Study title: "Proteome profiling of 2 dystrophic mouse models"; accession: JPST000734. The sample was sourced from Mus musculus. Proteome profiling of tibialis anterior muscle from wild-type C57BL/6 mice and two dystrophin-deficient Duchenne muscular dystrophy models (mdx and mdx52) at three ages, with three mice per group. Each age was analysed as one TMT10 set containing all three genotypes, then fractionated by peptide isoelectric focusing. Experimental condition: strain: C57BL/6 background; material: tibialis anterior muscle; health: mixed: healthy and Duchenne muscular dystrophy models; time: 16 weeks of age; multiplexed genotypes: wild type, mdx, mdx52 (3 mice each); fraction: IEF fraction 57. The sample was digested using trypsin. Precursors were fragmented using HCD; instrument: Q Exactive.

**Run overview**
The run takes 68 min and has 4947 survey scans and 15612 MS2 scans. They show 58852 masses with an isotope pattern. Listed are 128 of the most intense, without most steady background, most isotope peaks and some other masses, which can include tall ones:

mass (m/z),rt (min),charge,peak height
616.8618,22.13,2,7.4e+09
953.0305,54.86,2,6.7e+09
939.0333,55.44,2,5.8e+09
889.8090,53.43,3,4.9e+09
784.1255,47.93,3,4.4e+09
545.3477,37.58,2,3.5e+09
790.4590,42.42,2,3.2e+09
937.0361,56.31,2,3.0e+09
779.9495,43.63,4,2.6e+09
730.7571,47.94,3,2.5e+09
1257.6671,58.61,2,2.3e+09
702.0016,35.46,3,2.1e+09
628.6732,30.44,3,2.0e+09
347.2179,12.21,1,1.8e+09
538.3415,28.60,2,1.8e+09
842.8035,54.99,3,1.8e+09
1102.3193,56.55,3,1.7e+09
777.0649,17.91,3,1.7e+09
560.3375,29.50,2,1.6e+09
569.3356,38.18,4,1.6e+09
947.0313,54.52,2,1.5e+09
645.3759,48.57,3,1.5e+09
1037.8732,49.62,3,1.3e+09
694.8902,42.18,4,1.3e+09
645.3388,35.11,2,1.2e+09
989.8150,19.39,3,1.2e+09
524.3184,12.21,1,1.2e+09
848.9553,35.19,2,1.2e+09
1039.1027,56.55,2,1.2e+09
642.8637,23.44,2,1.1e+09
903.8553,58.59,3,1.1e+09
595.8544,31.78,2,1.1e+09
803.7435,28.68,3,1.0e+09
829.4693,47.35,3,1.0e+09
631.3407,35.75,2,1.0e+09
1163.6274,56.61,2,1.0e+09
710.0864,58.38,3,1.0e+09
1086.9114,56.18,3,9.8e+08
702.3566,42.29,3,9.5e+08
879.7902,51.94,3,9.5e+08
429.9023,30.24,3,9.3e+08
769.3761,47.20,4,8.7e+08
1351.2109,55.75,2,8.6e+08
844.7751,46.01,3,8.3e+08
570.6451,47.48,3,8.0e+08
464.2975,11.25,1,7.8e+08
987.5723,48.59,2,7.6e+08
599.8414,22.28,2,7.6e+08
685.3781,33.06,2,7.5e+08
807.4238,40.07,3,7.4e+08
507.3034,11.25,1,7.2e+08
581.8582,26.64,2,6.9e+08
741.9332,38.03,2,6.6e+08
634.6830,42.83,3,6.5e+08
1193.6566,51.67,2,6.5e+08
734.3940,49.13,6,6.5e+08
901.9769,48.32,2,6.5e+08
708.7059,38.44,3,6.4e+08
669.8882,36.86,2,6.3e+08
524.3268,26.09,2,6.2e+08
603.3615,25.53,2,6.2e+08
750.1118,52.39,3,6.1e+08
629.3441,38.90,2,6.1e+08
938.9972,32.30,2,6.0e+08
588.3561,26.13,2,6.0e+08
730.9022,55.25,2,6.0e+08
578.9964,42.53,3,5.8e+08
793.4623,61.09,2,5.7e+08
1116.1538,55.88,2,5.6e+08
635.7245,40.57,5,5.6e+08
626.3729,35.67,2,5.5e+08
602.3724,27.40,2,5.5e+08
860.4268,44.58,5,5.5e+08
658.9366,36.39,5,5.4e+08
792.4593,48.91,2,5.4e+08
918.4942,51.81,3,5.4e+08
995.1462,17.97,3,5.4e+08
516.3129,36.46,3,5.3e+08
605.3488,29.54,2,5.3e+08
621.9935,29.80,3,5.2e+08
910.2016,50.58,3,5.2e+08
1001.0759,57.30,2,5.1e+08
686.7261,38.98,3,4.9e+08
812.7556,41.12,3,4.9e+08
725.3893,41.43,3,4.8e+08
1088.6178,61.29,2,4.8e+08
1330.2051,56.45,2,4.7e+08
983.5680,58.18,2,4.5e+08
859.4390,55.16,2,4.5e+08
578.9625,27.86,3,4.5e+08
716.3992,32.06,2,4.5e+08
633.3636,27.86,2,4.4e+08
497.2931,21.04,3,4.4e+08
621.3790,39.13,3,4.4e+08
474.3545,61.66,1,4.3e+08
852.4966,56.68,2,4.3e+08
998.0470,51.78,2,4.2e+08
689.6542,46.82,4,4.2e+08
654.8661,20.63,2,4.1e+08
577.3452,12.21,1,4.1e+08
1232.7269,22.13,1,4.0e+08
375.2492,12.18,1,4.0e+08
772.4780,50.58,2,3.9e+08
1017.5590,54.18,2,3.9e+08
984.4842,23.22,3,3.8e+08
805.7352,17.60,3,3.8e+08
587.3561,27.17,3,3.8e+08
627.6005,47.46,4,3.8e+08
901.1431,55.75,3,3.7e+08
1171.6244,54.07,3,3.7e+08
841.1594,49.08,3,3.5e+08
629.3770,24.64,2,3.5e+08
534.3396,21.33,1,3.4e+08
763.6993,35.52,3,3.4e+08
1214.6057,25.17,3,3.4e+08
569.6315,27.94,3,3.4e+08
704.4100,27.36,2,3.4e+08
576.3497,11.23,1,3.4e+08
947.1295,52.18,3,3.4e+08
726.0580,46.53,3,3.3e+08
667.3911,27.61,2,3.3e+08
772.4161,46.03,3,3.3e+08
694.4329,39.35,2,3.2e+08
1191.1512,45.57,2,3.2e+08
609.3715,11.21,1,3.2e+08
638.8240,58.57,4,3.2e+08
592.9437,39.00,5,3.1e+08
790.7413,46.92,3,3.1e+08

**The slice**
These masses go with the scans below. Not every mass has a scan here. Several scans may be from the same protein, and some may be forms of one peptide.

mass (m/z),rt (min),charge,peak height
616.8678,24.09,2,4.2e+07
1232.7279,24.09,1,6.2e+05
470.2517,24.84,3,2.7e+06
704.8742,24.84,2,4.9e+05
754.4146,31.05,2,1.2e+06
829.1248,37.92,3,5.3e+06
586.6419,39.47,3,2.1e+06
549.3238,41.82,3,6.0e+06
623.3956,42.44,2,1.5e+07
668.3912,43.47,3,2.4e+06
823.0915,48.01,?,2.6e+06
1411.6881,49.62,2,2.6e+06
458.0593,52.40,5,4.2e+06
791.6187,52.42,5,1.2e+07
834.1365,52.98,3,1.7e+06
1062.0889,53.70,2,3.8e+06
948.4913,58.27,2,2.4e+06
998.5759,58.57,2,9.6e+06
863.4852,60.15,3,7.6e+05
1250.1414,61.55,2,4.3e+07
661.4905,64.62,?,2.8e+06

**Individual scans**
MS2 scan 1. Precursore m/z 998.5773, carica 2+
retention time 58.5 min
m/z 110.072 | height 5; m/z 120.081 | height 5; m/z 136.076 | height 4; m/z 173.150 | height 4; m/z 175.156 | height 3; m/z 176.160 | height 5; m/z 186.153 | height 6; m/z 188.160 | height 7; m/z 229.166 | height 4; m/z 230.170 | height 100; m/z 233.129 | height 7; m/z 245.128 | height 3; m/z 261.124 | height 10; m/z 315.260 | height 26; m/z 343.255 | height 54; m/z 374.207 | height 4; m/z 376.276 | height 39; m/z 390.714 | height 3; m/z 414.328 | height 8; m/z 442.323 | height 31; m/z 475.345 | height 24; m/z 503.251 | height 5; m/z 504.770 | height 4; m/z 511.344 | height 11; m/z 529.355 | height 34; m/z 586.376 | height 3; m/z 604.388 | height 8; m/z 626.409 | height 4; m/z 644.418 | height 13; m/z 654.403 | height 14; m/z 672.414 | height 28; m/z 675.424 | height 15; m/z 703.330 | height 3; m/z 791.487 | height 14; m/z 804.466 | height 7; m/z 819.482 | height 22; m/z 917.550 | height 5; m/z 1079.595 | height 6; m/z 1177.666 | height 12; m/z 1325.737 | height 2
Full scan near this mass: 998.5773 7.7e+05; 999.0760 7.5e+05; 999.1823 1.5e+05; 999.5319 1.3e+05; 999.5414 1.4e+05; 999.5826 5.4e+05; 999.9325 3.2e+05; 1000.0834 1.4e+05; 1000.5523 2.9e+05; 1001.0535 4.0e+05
Peptide candidates:
1. [+229.1629]-LVSE[+14.0157]FPYIEAEVK[+229.1629] | 90%
From: Glycerol-3-phosphate dehydrogenase, mitochondrial (Gpd2, Q64521)
Ion assignments: 230.170 (intact tag), 343.255 (b1), 376.276 (y1), 529.355 (b3), 442.323 (b2), 672.414 (b4), 315.260 (a1), 475.345 (y2), 819.482 (b5), 675.424 (y4), 654.403 (b4-18), 791.487 (a5), 644.418 (a4), 1177.666 (y8), 511.344 (b3-18), 261.124 (int PY), 604.388 (y3), 414.328 (a2), 804.466 (y5), 233.129 (int PY-28), 1079.595 (b7), 120.081 (F immonium), 917.550 (y6), 503.251 (int PYIE), 374.207 (int PYI), 136.076 (Y immonium), 703.330 (int PYIEAE), 245.128 (int FP), 586.376 (y3-18)

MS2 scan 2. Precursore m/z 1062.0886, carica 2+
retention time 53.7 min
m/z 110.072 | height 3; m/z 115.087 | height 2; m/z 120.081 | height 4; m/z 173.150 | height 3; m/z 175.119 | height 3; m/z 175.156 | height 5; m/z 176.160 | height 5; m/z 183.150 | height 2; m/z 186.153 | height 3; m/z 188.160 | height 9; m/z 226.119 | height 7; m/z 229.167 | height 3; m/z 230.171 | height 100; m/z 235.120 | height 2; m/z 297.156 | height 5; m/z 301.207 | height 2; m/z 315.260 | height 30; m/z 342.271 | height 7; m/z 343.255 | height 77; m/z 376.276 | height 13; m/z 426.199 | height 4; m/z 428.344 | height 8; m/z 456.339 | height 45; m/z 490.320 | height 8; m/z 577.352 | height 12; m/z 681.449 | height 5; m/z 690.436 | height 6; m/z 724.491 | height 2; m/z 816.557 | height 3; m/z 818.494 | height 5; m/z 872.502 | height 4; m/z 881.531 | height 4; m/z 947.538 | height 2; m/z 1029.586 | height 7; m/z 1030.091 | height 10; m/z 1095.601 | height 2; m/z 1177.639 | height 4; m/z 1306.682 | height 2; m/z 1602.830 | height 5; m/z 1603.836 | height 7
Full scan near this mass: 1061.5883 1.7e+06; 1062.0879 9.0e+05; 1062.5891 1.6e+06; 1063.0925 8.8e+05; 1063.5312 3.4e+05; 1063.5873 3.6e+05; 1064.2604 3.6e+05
Peptide candidates:
1. [+229.1629]-LLPQAEM[+15.9949]FEQLSNK[+229.1629] at M+1 | 99%
From: Microtubule-actin cross-linking factor 1, isoforms 1/2/3/4 (Macf1, Q9QXZ0)
Ion assignments: 230.171 (intact tag), 343.255 (b1), 456.339 (b2), 315.260 (a1), 376.276 (y1), 577.352 (y3), 1030.091 (precursor-64^2+i), 490.320 (y2), 428.344 (a2), 226.119 (int PQ), 1029.586 (precursor-64^2), 1603.836 (y12-64+i), 690.436 (y4), 681.449 (b4), 818.494 (y5), 1602.830 (y12-64), 297.156 (int PQA), 120.081 (F immonium), 881.531 (b6), 1177.639 (y8-64), 426.199 (int PQAE), 1306.682 (y9-64), 947.538 (y6)

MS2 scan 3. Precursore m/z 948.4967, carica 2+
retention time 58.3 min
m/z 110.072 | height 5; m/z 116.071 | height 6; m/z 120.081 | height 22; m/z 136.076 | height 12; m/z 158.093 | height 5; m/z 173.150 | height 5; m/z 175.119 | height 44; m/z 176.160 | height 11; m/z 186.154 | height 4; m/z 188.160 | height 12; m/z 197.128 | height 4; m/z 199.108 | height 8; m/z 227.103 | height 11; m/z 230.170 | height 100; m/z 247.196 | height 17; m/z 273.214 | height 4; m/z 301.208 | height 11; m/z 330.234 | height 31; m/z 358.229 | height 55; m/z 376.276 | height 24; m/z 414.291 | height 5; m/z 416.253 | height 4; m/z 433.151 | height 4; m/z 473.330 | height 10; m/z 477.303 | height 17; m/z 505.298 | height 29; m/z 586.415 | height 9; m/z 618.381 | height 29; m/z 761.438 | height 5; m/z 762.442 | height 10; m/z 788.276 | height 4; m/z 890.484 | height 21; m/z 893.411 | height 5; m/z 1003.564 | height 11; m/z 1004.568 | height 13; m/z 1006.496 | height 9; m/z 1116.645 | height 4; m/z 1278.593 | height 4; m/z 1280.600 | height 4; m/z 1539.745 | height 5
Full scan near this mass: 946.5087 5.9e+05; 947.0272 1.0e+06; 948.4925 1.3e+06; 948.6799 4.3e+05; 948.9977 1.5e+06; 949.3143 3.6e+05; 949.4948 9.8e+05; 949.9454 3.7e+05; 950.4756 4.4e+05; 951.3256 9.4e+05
Peptide candidates:
1. [+229.1629]-QFLE[+14.0157]ELLTTQC[+57.0215]DR | 85%
2. none of these | 15%
From: Myosin regulatory light chain 11 (Myl11, P97457)
Ion assignments: 230.170 (intact tag), 358.229 (b1), 175.119 (y1), 330.234 (a1), 505.298 (b2), 618.381 (b3), 120.081 (F immonium), 890.484 (b5), 477.303 (a2), 1004.568 (b6+i), 1003.564 (b6), 1006.496 (y8), 158.093 (y1-17), 761.438 (b4), 893.411 (y7), 433.151 (y3-17), 1116.645 (b7), 1278.593 (y10)

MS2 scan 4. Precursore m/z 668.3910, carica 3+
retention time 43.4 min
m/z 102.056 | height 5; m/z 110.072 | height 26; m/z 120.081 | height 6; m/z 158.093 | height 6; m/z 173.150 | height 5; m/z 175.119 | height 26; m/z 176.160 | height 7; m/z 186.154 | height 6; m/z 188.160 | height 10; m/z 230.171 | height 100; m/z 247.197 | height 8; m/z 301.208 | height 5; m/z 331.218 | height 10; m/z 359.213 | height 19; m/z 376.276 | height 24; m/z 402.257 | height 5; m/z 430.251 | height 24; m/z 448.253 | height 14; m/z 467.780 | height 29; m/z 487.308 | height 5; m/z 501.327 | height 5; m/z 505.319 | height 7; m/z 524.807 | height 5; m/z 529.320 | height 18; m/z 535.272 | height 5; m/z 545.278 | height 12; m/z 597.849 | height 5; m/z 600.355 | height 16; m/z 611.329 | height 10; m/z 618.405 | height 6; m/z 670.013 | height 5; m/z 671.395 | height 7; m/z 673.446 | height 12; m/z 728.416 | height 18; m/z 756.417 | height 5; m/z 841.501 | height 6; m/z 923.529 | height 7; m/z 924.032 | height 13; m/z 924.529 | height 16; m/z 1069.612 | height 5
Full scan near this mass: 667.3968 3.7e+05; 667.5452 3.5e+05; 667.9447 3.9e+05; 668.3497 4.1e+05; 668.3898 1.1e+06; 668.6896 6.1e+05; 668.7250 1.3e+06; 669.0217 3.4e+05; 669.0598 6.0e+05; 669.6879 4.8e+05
Peptide candidates:
1. [+229.1629]-EAVAAGLLDK[+229.1629]ETATR | 99%
From: Microtubule-actin cross-linking factor 1, isoforms 1/2/3/4 (Macf1, Q9QXZ0)
Ion assignments: 230.171 (intact tag), 467.780 (y6^2), 175.119 (y1), 430.251 (b2), 359.213 (b1), 529.320 (b3), 728.416 (b6), 600.355 (b4), 448.253 (y4), 331.218 (a1), 671.395 (b5), 841.501 (b7), 158.093 (y1-17), 1069.612 (b9), 501.327 (a3), 102.056 (E immonium), 402.257 (a2)

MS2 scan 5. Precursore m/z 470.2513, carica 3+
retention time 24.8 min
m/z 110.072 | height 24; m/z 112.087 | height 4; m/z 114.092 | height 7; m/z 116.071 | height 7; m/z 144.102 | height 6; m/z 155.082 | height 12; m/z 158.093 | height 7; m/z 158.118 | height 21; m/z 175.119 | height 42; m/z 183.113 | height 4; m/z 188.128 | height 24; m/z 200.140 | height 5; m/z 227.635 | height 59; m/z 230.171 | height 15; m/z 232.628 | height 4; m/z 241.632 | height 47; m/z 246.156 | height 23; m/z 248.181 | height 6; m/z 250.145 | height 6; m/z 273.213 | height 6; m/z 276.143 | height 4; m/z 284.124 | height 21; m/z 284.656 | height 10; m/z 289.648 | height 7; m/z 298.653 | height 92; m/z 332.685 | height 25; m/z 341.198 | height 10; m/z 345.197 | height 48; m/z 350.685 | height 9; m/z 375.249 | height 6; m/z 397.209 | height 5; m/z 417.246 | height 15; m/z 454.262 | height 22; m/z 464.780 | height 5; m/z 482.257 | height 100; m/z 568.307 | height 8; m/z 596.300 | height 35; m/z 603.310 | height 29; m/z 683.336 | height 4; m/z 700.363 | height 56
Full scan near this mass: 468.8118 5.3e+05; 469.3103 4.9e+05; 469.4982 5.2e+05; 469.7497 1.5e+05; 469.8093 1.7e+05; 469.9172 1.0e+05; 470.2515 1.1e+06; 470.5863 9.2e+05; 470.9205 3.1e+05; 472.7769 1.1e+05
Peptide candidates:
1. [+229.1629]-DHNIPGELER | 99%
From: Myosin-10 (Myh10, Q61879)
Ion assignments: 482.257 (b2), 298.653 (b3^2), 700.363 (y6), 345.197 (b1), 241.632 (b2^2), 175.119 (y1), 596.300 (b3), 603.310 (y5), 110.072 (H immonium), 454.262 (a2), 284.124 (int PGE), 417.246 (y3), 230.171 (intact tag), 155.082 (int PG), 350.685 (y6^2), 568.307 (a3), 158.093 (y1-17), 289.648 (b3-18^2), 397.209 (int IPGE), 683.336 (y6-17), 232.628 (b2-18^2), 112.087 (R-17 immonium)

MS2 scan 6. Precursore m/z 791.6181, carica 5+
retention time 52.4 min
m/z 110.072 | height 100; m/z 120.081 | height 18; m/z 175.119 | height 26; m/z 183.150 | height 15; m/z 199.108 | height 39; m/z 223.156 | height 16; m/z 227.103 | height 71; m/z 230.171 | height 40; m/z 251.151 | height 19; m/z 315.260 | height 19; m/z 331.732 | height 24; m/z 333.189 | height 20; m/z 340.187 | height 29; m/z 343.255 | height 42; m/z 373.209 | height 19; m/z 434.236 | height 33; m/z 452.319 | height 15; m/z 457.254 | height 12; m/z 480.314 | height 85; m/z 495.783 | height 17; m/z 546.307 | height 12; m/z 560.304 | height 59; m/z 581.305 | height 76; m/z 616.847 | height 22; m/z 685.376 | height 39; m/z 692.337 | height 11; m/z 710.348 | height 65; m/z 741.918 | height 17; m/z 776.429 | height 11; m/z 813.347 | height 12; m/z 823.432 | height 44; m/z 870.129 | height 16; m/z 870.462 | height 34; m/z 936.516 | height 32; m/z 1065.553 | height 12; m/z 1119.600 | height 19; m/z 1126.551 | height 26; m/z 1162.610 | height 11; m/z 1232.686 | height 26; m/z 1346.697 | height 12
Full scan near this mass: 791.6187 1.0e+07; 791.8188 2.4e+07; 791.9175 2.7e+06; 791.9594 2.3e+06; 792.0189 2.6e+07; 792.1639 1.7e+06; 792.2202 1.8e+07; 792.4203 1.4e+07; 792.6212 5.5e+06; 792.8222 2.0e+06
Peptide candidates:
1. [+229.1629]-IHPLENGEIHISLINGRPSADDPSPELLEFTSAR | 99%
From: Laminin subunit alpha-2 (Lama2, Q60675)
Ion assignments: 110.072 (H immonium), 480.314 (b2), 581.305 (y5), 227.103 (int PE), 710.348 (y6), 560.304 (b8^2), 823.432 (y7), 343.255 (b1), 230.171 (intact tag), 685.376 (b10^2), 199.108 (int PE-28), 870.462 (b22^3+i), 434.236 (y4), 936.516 (y8), 340.187 (int PLE), 175.119 (y1), 1232.686 (b9), 616.847 (b9^2), 333.189 (y3), 1119.600 (b8), 251.151 (int IH), 315.260 (a1), 120.081 (F immonium), 741.918 (b11^2), 495.783 (b7^2), 223.156 (int IH-28), 870.129 (b22^3), 452.319 (a2), 457.254 (b10^3), 1346.697 (y12), 1065.553 (y9), 1162.610 (y10), 776.429 (b12-18^2), 692.337 (y6-18)

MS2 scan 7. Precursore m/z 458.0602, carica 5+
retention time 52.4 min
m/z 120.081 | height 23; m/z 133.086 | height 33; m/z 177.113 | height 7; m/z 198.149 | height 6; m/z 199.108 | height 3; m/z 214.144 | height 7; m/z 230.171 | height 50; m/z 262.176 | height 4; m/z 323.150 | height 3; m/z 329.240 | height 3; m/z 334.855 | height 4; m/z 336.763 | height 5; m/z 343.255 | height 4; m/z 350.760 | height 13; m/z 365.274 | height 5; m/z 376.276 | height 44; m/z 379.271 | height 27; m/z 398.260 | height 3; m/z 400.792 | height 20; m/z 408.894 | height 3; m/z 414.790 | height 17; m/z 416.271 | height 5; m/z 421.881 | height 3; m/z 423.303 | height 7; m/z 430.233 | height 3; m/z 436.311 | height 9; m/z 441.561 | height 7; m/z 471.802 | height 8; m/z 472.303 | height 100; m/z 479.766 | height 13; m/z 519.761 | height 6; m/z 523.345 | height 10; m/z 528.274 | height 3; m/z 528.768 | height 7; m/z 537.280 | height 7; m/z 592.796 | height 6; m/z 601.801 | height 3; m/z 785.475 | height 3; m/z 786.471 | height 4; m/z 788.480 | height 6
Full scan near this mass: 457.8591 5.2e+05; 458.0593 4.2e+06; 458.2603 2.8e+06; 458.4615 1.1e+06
Peptide candidates:
1. [+229.1629]-LK[+229.1629]GADPEDVITGAFK[+229.1629], carrying a potassium ion in place of a proton (+37.956 Da) at an undetermined site | 90%
From: Myosin regulatory light chain 11 (Myl11, P97457)
Ion assignments: 472.303 (b5^2), 230.171 (intact tag), 376.276 (y1), 379.271 (b3^2), 120.081 (F immonium), 414.790 (b4^2), 350.760 (b2^2), 523.345 (y2), 343.255 (b1), 262.176 (y2^2)

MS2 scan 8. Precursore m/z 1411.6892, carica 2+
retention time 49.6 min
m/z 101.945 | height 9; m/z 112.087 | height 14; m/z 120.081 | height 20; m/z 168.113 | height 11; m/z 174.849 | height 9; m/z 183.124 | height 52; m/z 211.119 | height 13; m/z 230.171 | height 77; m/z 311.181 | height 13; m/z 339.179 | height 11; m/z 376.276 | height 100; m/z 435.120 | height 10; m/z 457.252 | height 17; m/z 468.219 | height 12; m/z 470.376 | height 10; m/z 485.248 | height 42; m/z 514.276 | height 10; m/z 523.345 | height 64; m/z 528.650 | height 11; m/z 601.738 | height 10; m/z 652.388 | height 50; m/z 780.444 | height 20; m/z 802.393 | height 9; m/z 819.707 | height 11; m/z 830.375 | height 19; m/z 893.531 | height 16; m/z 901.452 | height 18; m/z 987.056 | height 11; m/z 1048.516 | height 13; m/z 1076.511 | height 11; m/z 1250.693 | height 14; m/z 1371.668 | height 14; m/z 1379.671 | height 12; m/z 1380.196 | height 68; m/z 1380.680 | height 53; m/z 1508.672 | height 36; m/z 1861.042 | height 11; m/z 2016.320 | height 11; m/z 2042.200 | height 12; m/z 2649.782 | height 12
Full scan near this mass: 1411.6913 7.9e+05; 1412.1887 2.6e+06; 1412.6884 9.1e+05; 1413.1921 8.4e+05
Peptide candidates:
1. RAGAEGSSNVFSM[+15.9949]FDQTQIQEFK[+229.1629] | 90%
From: Myosin regulatory light chain 11 (Myl11, P97457)
Ion assignments: 376.276 (y1), 230.171 (intact tag), 523.345 (y2), 652.388 (y3), 485.248 (b5), 1508.672 (b15-64), 120.081 (F immonium), 780.444 (y4), 830.375 (b9), 457.252 (a5), 893.531 (y5), 112.087 (R-17 immonium), 1250.693 (y8), 211.119 (b2-17), 1048.516 (a11), 468.219 (b5-17), 1076.511 (b11), 339.179 (b4-17)

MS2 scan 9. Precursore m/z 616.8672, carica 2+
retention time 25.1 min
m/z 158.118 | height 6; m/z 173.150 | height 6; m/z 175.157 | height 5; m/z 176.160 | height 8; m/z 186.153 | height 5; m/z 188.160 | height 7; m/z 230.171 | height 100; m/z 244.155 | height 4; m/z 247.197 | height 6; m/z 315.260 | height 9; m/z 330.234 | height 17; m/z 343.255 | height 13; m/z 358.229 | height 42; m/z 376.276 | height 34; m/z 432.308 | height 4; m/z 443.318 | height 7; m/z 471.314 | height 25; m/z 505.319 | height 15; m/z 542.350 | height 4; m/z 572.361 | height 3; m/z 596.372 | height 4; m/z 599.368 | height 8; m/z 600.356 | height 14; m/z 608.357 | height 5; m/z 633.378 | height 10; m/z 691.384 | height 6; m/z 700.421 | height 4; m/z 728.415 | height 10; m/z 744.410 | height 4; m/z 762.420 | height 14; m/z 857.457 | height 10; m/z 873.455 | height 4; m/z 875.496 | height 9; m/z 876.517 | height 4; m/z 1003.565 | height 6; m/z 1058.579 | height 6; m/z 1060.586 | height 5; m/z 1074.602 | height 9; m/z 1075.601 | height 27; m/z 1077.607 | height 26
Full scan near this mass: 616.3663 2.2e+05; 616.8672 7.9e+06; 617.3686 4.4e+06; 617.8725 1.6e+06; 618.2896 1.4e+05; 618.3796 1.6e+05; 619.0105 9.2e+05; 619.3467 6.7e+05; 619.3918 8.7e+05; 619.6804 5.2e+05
Peptide candidates:
1. [+229.1629]-IQAGEEK[+229.1629] | 99%
From: Long-chain fatty acid transport protein 4 (Slc27a4, Q91VE0)
Ion assignments: 230.171 (intact tag), 376.276 (y1), 471.314 (b2), 505.319 (y2), 762.420 (y5), 343.255 (b1), 728.415 (b5), 857.457 (b6), 315.260 (a1), 599.368 (b4), 443.318 (a2), 691.384 (y4), 608.357 (precursor-17^2), 542.350 (b3), 873.455 (y6-17), 700.421 (a5), 744.410 (y5-18)

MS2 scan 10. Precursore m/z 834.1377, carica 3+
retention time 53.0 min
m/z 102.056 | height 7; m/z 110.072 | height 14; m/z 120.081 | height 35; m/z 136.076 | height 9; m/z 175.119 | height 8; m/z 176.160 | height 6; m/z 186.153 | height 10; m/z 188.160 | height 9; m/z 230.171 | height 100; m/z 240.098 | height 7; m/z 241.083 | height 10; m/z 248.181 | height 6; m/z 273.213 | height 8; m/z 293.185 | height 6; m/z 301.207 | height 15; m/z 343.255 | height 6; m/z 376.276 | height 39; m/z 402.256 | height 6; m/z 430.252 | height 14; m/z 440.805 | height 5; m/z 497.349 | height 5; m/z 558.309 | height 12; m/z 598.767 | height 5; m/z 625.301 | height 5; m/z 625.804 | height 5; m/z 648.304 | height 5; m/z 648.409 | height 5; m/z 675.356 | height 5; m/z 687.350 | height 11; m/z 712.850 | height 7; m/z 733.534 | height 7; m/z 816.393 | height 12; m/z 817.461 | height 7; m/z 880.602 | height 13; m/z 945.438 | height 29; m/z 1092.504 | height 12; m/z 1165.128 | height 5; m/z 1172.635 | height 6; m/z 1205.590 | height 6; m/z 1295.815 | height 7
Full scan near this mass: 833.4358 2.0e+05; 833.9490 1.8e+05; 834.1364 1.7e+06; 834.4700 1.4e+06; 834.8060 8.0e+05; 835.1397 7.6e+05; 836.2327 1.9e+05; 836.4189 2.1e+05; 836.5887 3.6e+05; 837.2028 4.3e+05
Peptide candidates:
1. [+229.1629]-AEQEEEFISNTLFK[+229.1629]K[+229.1629] | 99%
From: Coiled-coil domain-containing protein 6 (Ccdc6, D3YZP9)
Ion assignments: 230.171 (intact tag), 376.276 (y1), 120.081 (F immonium), 945.438 (b6), 301.207 (b1), 430.252 (b2), 880.602 (y3), 816.393 (b5), 1092.504 (b7), 558.309 (b3), 687.350 (b4), 273.213 (a1), 1295.815 (y7), 733.534 (y2), 102.056 (E immonium), 1205.590 (b8), 402.256 (a2), 648.409 (y7^2), 440.805 (y3^2), 497.349 (y4^2)

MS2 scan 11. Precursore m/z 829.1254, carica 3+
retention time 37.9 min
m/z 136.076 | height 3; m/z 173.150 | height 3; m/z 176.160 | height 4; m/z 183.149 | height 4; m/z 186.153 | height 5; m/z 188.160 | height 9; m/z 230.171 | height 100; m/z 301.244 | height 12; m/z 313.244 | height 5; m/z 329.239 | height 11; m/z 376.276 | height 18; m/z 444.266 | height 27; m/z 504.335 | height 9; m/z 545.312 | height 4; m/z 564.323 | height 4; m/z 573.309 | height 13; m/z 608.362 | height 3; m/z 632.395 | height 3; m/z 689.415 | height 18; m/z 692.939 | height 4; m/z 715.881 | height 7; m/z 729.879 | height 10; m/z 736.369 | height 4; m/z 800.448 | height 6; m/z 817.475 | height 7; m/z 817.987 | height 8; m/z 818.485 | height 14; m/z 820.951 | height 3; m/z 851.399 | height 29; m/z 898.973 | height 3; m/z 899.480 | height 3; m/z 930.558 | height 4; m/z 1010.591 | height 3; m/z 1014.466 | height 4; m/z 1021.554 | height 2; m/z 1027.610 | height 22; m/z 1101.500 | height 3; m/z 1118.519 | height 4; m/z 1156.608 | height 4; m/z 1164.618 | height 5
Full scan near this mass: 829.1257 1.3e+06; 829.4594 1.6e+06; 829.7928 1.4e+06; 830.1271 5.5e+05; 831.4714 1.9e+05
Peptide candidates:
1. [+229.1629]-VDEYDYSK[+229.1629]PIQGQQK[+229.1629] | 99%
From: Succinate dehydrogenase [ubiquinone] flavoprotein subunit, mitochondrial (Sdha, Q8K2B3)
Ion assignments: 230.171 (intact tag), 851.399 (b5), 444.266 (b2), 1027.610 (y7), 689.415 (y4), 376.276 (y1), 818.485 (y10^2+i), 573.309 (b3), 301.244 (a1), 329.239 (b1), 729.879 (b8^2), 504.335 (y2), 817.987 (y10^2), 817.475 (y5), 800.448 (y5-17), 736.369 (b4), 545.312 (a3), 1014.466 (b6), 930.558 (y6), 692.939 (y8^2), 899.480 (b11^2+i), 1010.591 (y7-17), 136.076 (Y immonium), 608.362 (int YSK[+229.1629]), 898.973 (b11^2), 1101.500 (b7), 632.395 (y3), 1021.554 (y13^2)

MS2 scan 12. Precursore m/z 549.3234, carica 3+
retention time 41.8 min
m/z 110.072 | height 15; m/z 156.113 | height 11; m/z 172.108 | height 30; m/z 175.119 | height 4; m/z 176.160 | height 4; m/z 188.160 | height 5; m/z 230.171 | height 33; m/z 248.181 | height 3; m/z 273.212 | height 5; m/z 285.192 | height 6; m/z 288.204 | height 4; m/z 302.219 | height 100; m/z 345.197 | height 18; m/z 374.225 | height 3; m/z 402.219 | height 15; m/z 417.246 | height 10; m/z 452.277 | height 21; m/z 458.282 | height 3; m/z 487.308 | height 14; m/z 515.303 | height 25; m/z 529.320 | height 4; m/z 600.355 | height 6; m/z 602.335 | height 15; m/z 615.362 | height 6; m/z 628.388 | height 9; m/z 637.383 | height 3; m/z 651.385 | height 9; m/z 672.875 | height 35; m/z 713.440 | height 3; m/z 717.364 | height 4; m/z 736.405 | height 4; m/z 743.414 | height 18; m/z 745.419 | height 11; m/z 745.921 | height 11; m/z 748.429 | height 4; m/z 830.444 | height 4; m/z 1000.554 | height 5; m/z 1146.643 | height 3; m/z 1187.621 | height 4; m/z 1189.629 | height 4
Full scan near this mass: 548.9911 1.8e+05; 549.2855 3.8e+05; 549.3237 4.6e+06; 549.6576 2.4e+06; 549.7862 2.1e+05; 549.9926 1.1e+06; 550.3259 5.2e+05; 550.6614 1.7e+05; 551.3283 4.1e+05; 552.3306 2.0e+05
Peptide candidates:
1. [+229.1629]-DGIIDK[+229.1629]EDLR[+14.0157] | 85%
2. none of these | 15%
From: Myosin regulatory light chain 11 (Myl11, P97457)
Ion assignments: 302.219 (y2), 672.875 (b8^2), 230.171 (intact tag), 172.108 (y1-17), 515.303 (b3), 452.277 (y5^2), 743.414 (b5), 345.197 (b1), 602.335 (int DK[+229.1629]E), 402.219 (b2), 487.308 (a3), 417.246 (y3), 651.385 (y9^2), 628.388 (b4), 615.362 (b7^2), 285.192 (y2-17), 1000.554 (y6-18), 717.364 (int DK[+229.1629]ED), 374.225 (a2)

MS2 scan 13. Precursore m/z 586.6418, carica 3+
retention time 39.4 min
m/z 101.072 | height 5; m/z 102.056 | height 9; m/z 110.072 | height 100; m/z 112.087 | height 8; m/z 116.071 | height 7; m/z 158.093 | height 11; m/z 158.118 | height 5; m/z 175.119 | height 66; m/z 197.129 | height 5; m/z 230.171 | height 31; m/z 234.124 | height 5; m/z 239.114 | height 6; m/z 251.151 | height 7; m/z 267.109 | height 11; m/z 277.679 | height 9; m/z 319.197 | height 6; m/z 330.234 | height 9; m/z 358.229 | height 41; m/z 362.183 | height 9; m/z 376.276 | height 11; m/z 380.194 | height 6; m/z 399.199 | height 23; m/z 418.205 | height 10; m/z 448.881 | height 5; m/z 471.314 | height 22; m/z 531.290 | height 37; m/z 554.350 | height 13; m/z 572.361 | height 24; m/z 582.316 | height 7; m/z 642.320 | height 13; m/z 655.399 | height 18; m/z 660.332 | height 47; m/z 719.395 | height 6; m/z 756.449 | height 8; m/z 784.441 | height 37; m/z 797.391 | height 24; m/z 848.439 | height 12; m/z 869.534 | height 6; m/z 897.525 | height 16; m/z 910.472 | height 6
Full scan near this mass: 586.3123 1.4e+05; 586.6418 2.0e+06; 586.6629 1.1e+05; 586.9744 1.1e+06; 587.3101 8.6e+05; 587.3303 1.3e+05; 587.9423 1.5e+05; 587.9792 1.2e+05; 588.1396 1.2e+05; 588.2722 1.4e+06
Peptide candidates:
1. [+229.1629]-QLTM[+15.9949]ELHELQDR | 99%
From: Trafficking protein, kinesin binding 2 (Trak2, Q6P9N8)
Ion assignments: 110.072 (H immonium), 175.119 (y1), 660.332 (y5), 358.229 (b1), 784.441 (b5-64), 531.290 (y4), 230.171 (intact tag), 572.361 (b3), 797.391 (y6), 399.199 (y6^2), 471.314 (b2), 655.399 (b4-64), 897.525 (b6-64), 554.350 (b3-18), 642.320 (y5-18), 848.439 (b5), 267.109 (int HE), 158.093 (y1-17), 418.205 (y3), 330.234 (a1), 362.183 (int ELH-18), 102.056 (E immonium), 112.087 (R-17 immonium), 251.151 (int LH), 239.114 (int HE-28), 719.395 (b4), 380.194 (int ELH), 910.472 (y7), 101.072 (Q immonium)

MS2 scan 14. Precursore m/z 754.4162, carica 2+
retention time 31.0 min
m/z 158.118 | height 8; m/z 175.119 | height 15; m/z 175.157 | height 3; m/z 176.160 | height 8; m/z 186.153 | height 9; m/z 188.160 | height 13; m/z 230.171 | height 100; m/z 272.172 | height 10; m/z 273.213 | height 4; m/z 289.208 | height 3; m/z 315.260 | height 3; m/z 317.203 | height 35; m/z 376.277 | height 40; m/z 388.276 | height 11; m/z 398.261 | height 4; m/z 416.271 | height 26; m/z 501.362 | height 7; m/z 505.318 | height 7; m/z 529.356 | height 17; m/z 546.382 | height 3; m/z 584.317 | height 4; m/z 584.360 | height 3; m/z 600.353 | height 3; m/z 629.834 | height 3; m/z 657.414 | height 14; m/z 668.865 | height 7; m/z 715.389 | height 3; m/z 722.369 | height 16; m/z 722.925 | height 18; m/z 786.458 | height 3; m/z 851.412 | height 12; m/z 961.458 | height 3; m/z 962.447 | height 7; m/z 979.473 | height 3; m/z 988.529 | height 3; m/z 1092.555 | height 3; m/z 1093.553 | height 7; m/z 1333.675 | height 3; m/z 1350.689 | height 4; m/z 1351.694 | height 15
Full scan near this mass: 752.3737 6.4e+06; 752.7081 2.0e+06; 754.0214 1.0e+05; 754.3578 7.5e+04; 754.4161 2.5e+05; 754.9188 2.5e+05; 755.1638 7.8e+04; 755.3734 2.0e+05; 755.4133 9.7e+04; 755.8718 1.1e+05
Peptide candidates:
1. [+229.1629]-SVLQEGC[+57.0215]EK[+229.1629] | 99%
From: Succinate dehydrogenase [ubiquinone] flavoprotein subunit, mitochondrial (Sdha, Q8K2B3)
Ion assignments: 230.171 (intact tag), 376.277 (y1), 317.203 (b1), 416.271 (b2), 529.356 (b3), 722.369 (y4), 657.414 (b4), 851.412 (y5), 388.276 (a2), 501.362 (a3), 505.318 (y2), 962.447 (y6-17), 398.261 (b2-18), 289.208 (a1), 1092.555 (y7), 786.458 (b5), 979.473 (y6), 961.458 (y6-18)

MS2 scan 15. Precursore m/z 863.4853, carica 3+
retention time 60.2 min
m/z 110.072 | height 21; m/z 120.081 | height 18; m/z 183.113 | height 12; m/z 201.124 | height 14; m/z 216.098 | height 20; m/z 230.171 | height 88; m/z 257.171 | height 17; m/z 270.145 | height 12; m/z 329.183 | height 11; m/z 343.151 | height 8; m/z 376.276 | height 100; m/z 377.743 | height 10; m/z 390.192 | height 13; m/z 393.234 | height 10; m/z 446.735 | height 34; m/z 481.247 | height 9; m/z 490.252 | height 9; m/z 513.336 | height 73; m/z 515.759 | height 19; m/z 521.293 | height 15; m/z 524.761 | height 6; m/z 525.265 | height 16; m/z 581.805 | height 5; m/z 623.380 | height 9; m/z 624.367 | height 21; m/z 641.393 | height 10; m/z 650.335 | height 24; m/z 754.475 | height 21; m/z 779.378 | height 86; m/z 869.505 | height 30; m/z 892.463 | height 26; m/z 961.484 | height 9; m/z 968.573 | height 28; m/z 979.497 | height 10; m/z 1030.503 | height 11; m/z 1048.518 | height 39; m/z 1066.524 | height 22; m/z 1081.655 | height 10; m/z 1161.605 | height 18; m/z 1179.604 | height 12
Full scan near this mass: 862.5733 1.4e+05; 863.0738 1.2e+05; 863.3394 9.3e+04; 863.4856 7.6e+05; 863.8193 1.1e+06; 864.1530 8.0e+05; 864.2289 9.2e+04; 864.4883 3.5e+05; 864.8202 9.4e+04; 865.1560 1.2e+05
Peptide candidates:
1. [+229.1629]-YQEEISSLLSQIVDLQHK[+229.1629] | 99%
From: Trafficking protein, kinesin binding 2 (Trak2, Q6P9N8)
Ion assignments: 376.276 (y1), 230.171 (intact tag), 779.378 (b4), 513.336 (y2), 1048.518 (b7-18), 869.505 (y5), 968.573 (y6), 892.463 (b5), 650.335 (b3), 1066.524 (b7), 624.367 (y3-17), 754.475 (y4), 110.072 (H immonium), 216.098 (int SQ), 1161.605 (b8-18), 257.171 (y2^2), 521.293 (b2), 201.124 (int IS), 183.113 (int IS-18), 1179.604 (b8), 329.183 (int LSQ), 979.497 (b6), 377.743 (y4^2), 1081.655 (y7), 393.234 (b1), 641.393 (y3), 623.380 (y3-18), 961.484 (b6-18)

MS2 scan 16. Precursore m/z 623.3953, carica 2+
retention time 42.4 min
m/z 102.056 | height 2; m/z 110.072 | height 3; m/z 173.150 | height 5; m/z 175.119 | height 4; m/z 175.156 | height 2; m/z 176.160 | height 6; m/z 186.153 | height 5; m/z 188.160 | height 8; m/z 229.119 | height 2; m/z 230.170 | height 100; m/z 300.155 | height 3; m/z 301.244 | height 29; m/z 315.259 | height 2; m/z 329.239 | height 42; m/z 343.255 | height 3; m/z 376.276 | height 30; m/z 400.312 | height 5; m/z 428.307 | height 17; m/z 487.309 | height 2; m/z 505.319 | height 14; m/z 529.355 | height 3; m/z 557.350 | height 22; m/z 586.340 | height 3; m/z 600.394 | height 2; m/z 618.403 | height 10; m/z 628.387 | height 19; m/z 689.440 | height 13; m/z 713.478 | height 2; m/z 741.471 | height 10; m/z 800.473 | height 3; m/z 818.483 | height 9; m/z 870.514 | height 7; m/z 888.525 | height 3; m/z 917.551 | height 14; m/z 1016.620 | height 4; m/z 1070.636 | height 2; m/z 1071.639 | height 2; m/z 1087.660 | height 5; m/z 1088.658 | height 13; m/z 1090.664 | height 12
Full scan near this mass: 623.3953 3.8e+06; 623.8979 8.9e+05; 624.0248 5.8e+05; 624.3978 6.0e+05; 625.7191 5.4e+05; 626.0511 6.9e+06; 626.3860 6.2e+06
Peptide candidates:
1. [+229.1629]-LVLEGEK[+229.1629] | 60%
2. [+229.1629]-VEAVLEK[+229.1629] | 10%
3. none of these | 30%
Another sequence also explains some of the peaks.
From: Nesprin-2 (Syne2, Q6ZWQ0), if the peptide is right
Ion assignments for the leading candidate: 230.170 (intact tag), 376.276 (y1), 505.319 (y2), 741.471 (b5), 870.514 (b6), 343.255 (b1), 315.259 (a1), 102.056 (E immonium), 713.478 (a5), 487.309 (y2-18)

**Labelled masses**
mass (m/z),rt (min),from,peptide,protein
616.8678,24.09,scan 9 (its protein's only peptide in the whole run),[+229.1629]-IQAGEEK[+229.1629],Slc27a4 (rests on one peptide)
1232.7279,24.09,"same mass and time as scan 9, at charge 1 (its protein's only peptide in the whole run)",[+229.1629]-IQAGEEK[+229.1629],Slc27a4 (rests on one peptide)
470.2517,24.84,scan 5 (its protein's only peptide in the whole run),[+229.1629]-DHNIPGELER,Myh10 (rests on one peptide)
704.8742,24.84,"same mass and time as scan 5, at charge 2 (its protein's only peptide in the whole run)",[+229.1629]-DHNIPGELER,Myh10 (rests on one peptide)
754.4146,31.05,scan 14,[+229.1629]-SVLQEGC[+57.0215]EK[+229.1629],Sdha
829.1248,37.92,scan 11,[+229.1629]-VDEYDYSK[+229.1629]PIQGQQK[+229.1629],Sdha
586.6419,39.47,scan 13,[+229.1629]-QLTM[+15.9949]ELHELQDR,Trak2
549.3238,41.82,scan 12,[+229.1629]-DGIIDK[+229.1629]EDLR[+14.0157],Myl11
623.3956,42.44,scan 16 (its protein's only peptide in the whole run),[+229.1629]-LVLEGEK[+229.1629] (uncertain),"Syne2, if the peptide is right (rests on one peptide)"
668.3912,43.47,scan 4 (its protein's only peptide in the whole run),[+229.1629]-EAVAAGLLDK[+229.1629]ETATR,Macf1 (rests on one peptide)
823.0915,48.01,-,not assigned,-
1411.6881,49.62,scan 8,RAGAEGSSNVFSM[+15.9949]FDQTQIQEFK[+229.1629],Myl11
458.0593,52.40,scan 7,"[+229.1629]-LK[+229.1629]GADPEDVITGAFK[+229.1629] plus a potassium ion in place of a proton (+37.956 Da), site not determined",Myl11
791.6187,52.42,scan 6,[+229.1629]-IHPLENGEIHISLINGRPSADDPSPELLEFTSAR,Lama2
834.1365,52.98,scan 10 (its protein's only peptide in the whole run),[+229.1629]-AEQEEEFISNTLFK[+229.1629]K[+229.1629],Ccdc6 (rests on one peptide)
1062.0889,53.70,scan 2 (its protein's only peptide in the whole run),[+229.1629]-LLPQAEM[+15.9949]FEQLSNK[+229.1629] at M+1,Macf1 (rests on one peptide)
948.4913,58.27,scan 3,[+229.1629]-QFLE[+14.0157]ELLTTQC[+57.0215]DR,Myl11
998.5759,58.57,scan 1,[+229.1629]-LVSE[+14.0157]FPYIEAEVK[+229.1629],Gpd2
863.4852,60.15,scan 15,[+229.1629]-YQEEISSLLSQIVDLQHK[+229.1629],Trak2
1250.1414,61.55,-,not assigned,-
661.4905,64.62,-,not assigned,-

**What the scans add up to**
- Scans 2 and 4: 2 peptides of Microtubule-actin cross-linking factor 1, isoforms 1/2/3/4 (Macf1, Q9QXZ0). These scans cover residues 2376-2390 and 4181-4194 of its 7354 residues.
- Scans 3, 7, 8 and 12: 4 peptides of Myosin regulatory light chain 11 (Myl11, P97457). These scans cover residues 9-31, 42-51, 91-105 and 118-130 of its 169 residues.
- Scans 11 and 14: 2 peptides of Succinate dehydrogenase [ubiquinone] flavoprotein subunit, mitochondrial (Sdha, Q8K2B3). These scans cover residues 530-538 and 601-615 of its 664 residues.
- Scans 13 and 15: 2 peptides of Trafficking protein, kinesin binding 2 (Trak2, Q6P9N8). These scans cover residues 280-297 and 321-332 of its 913 residues.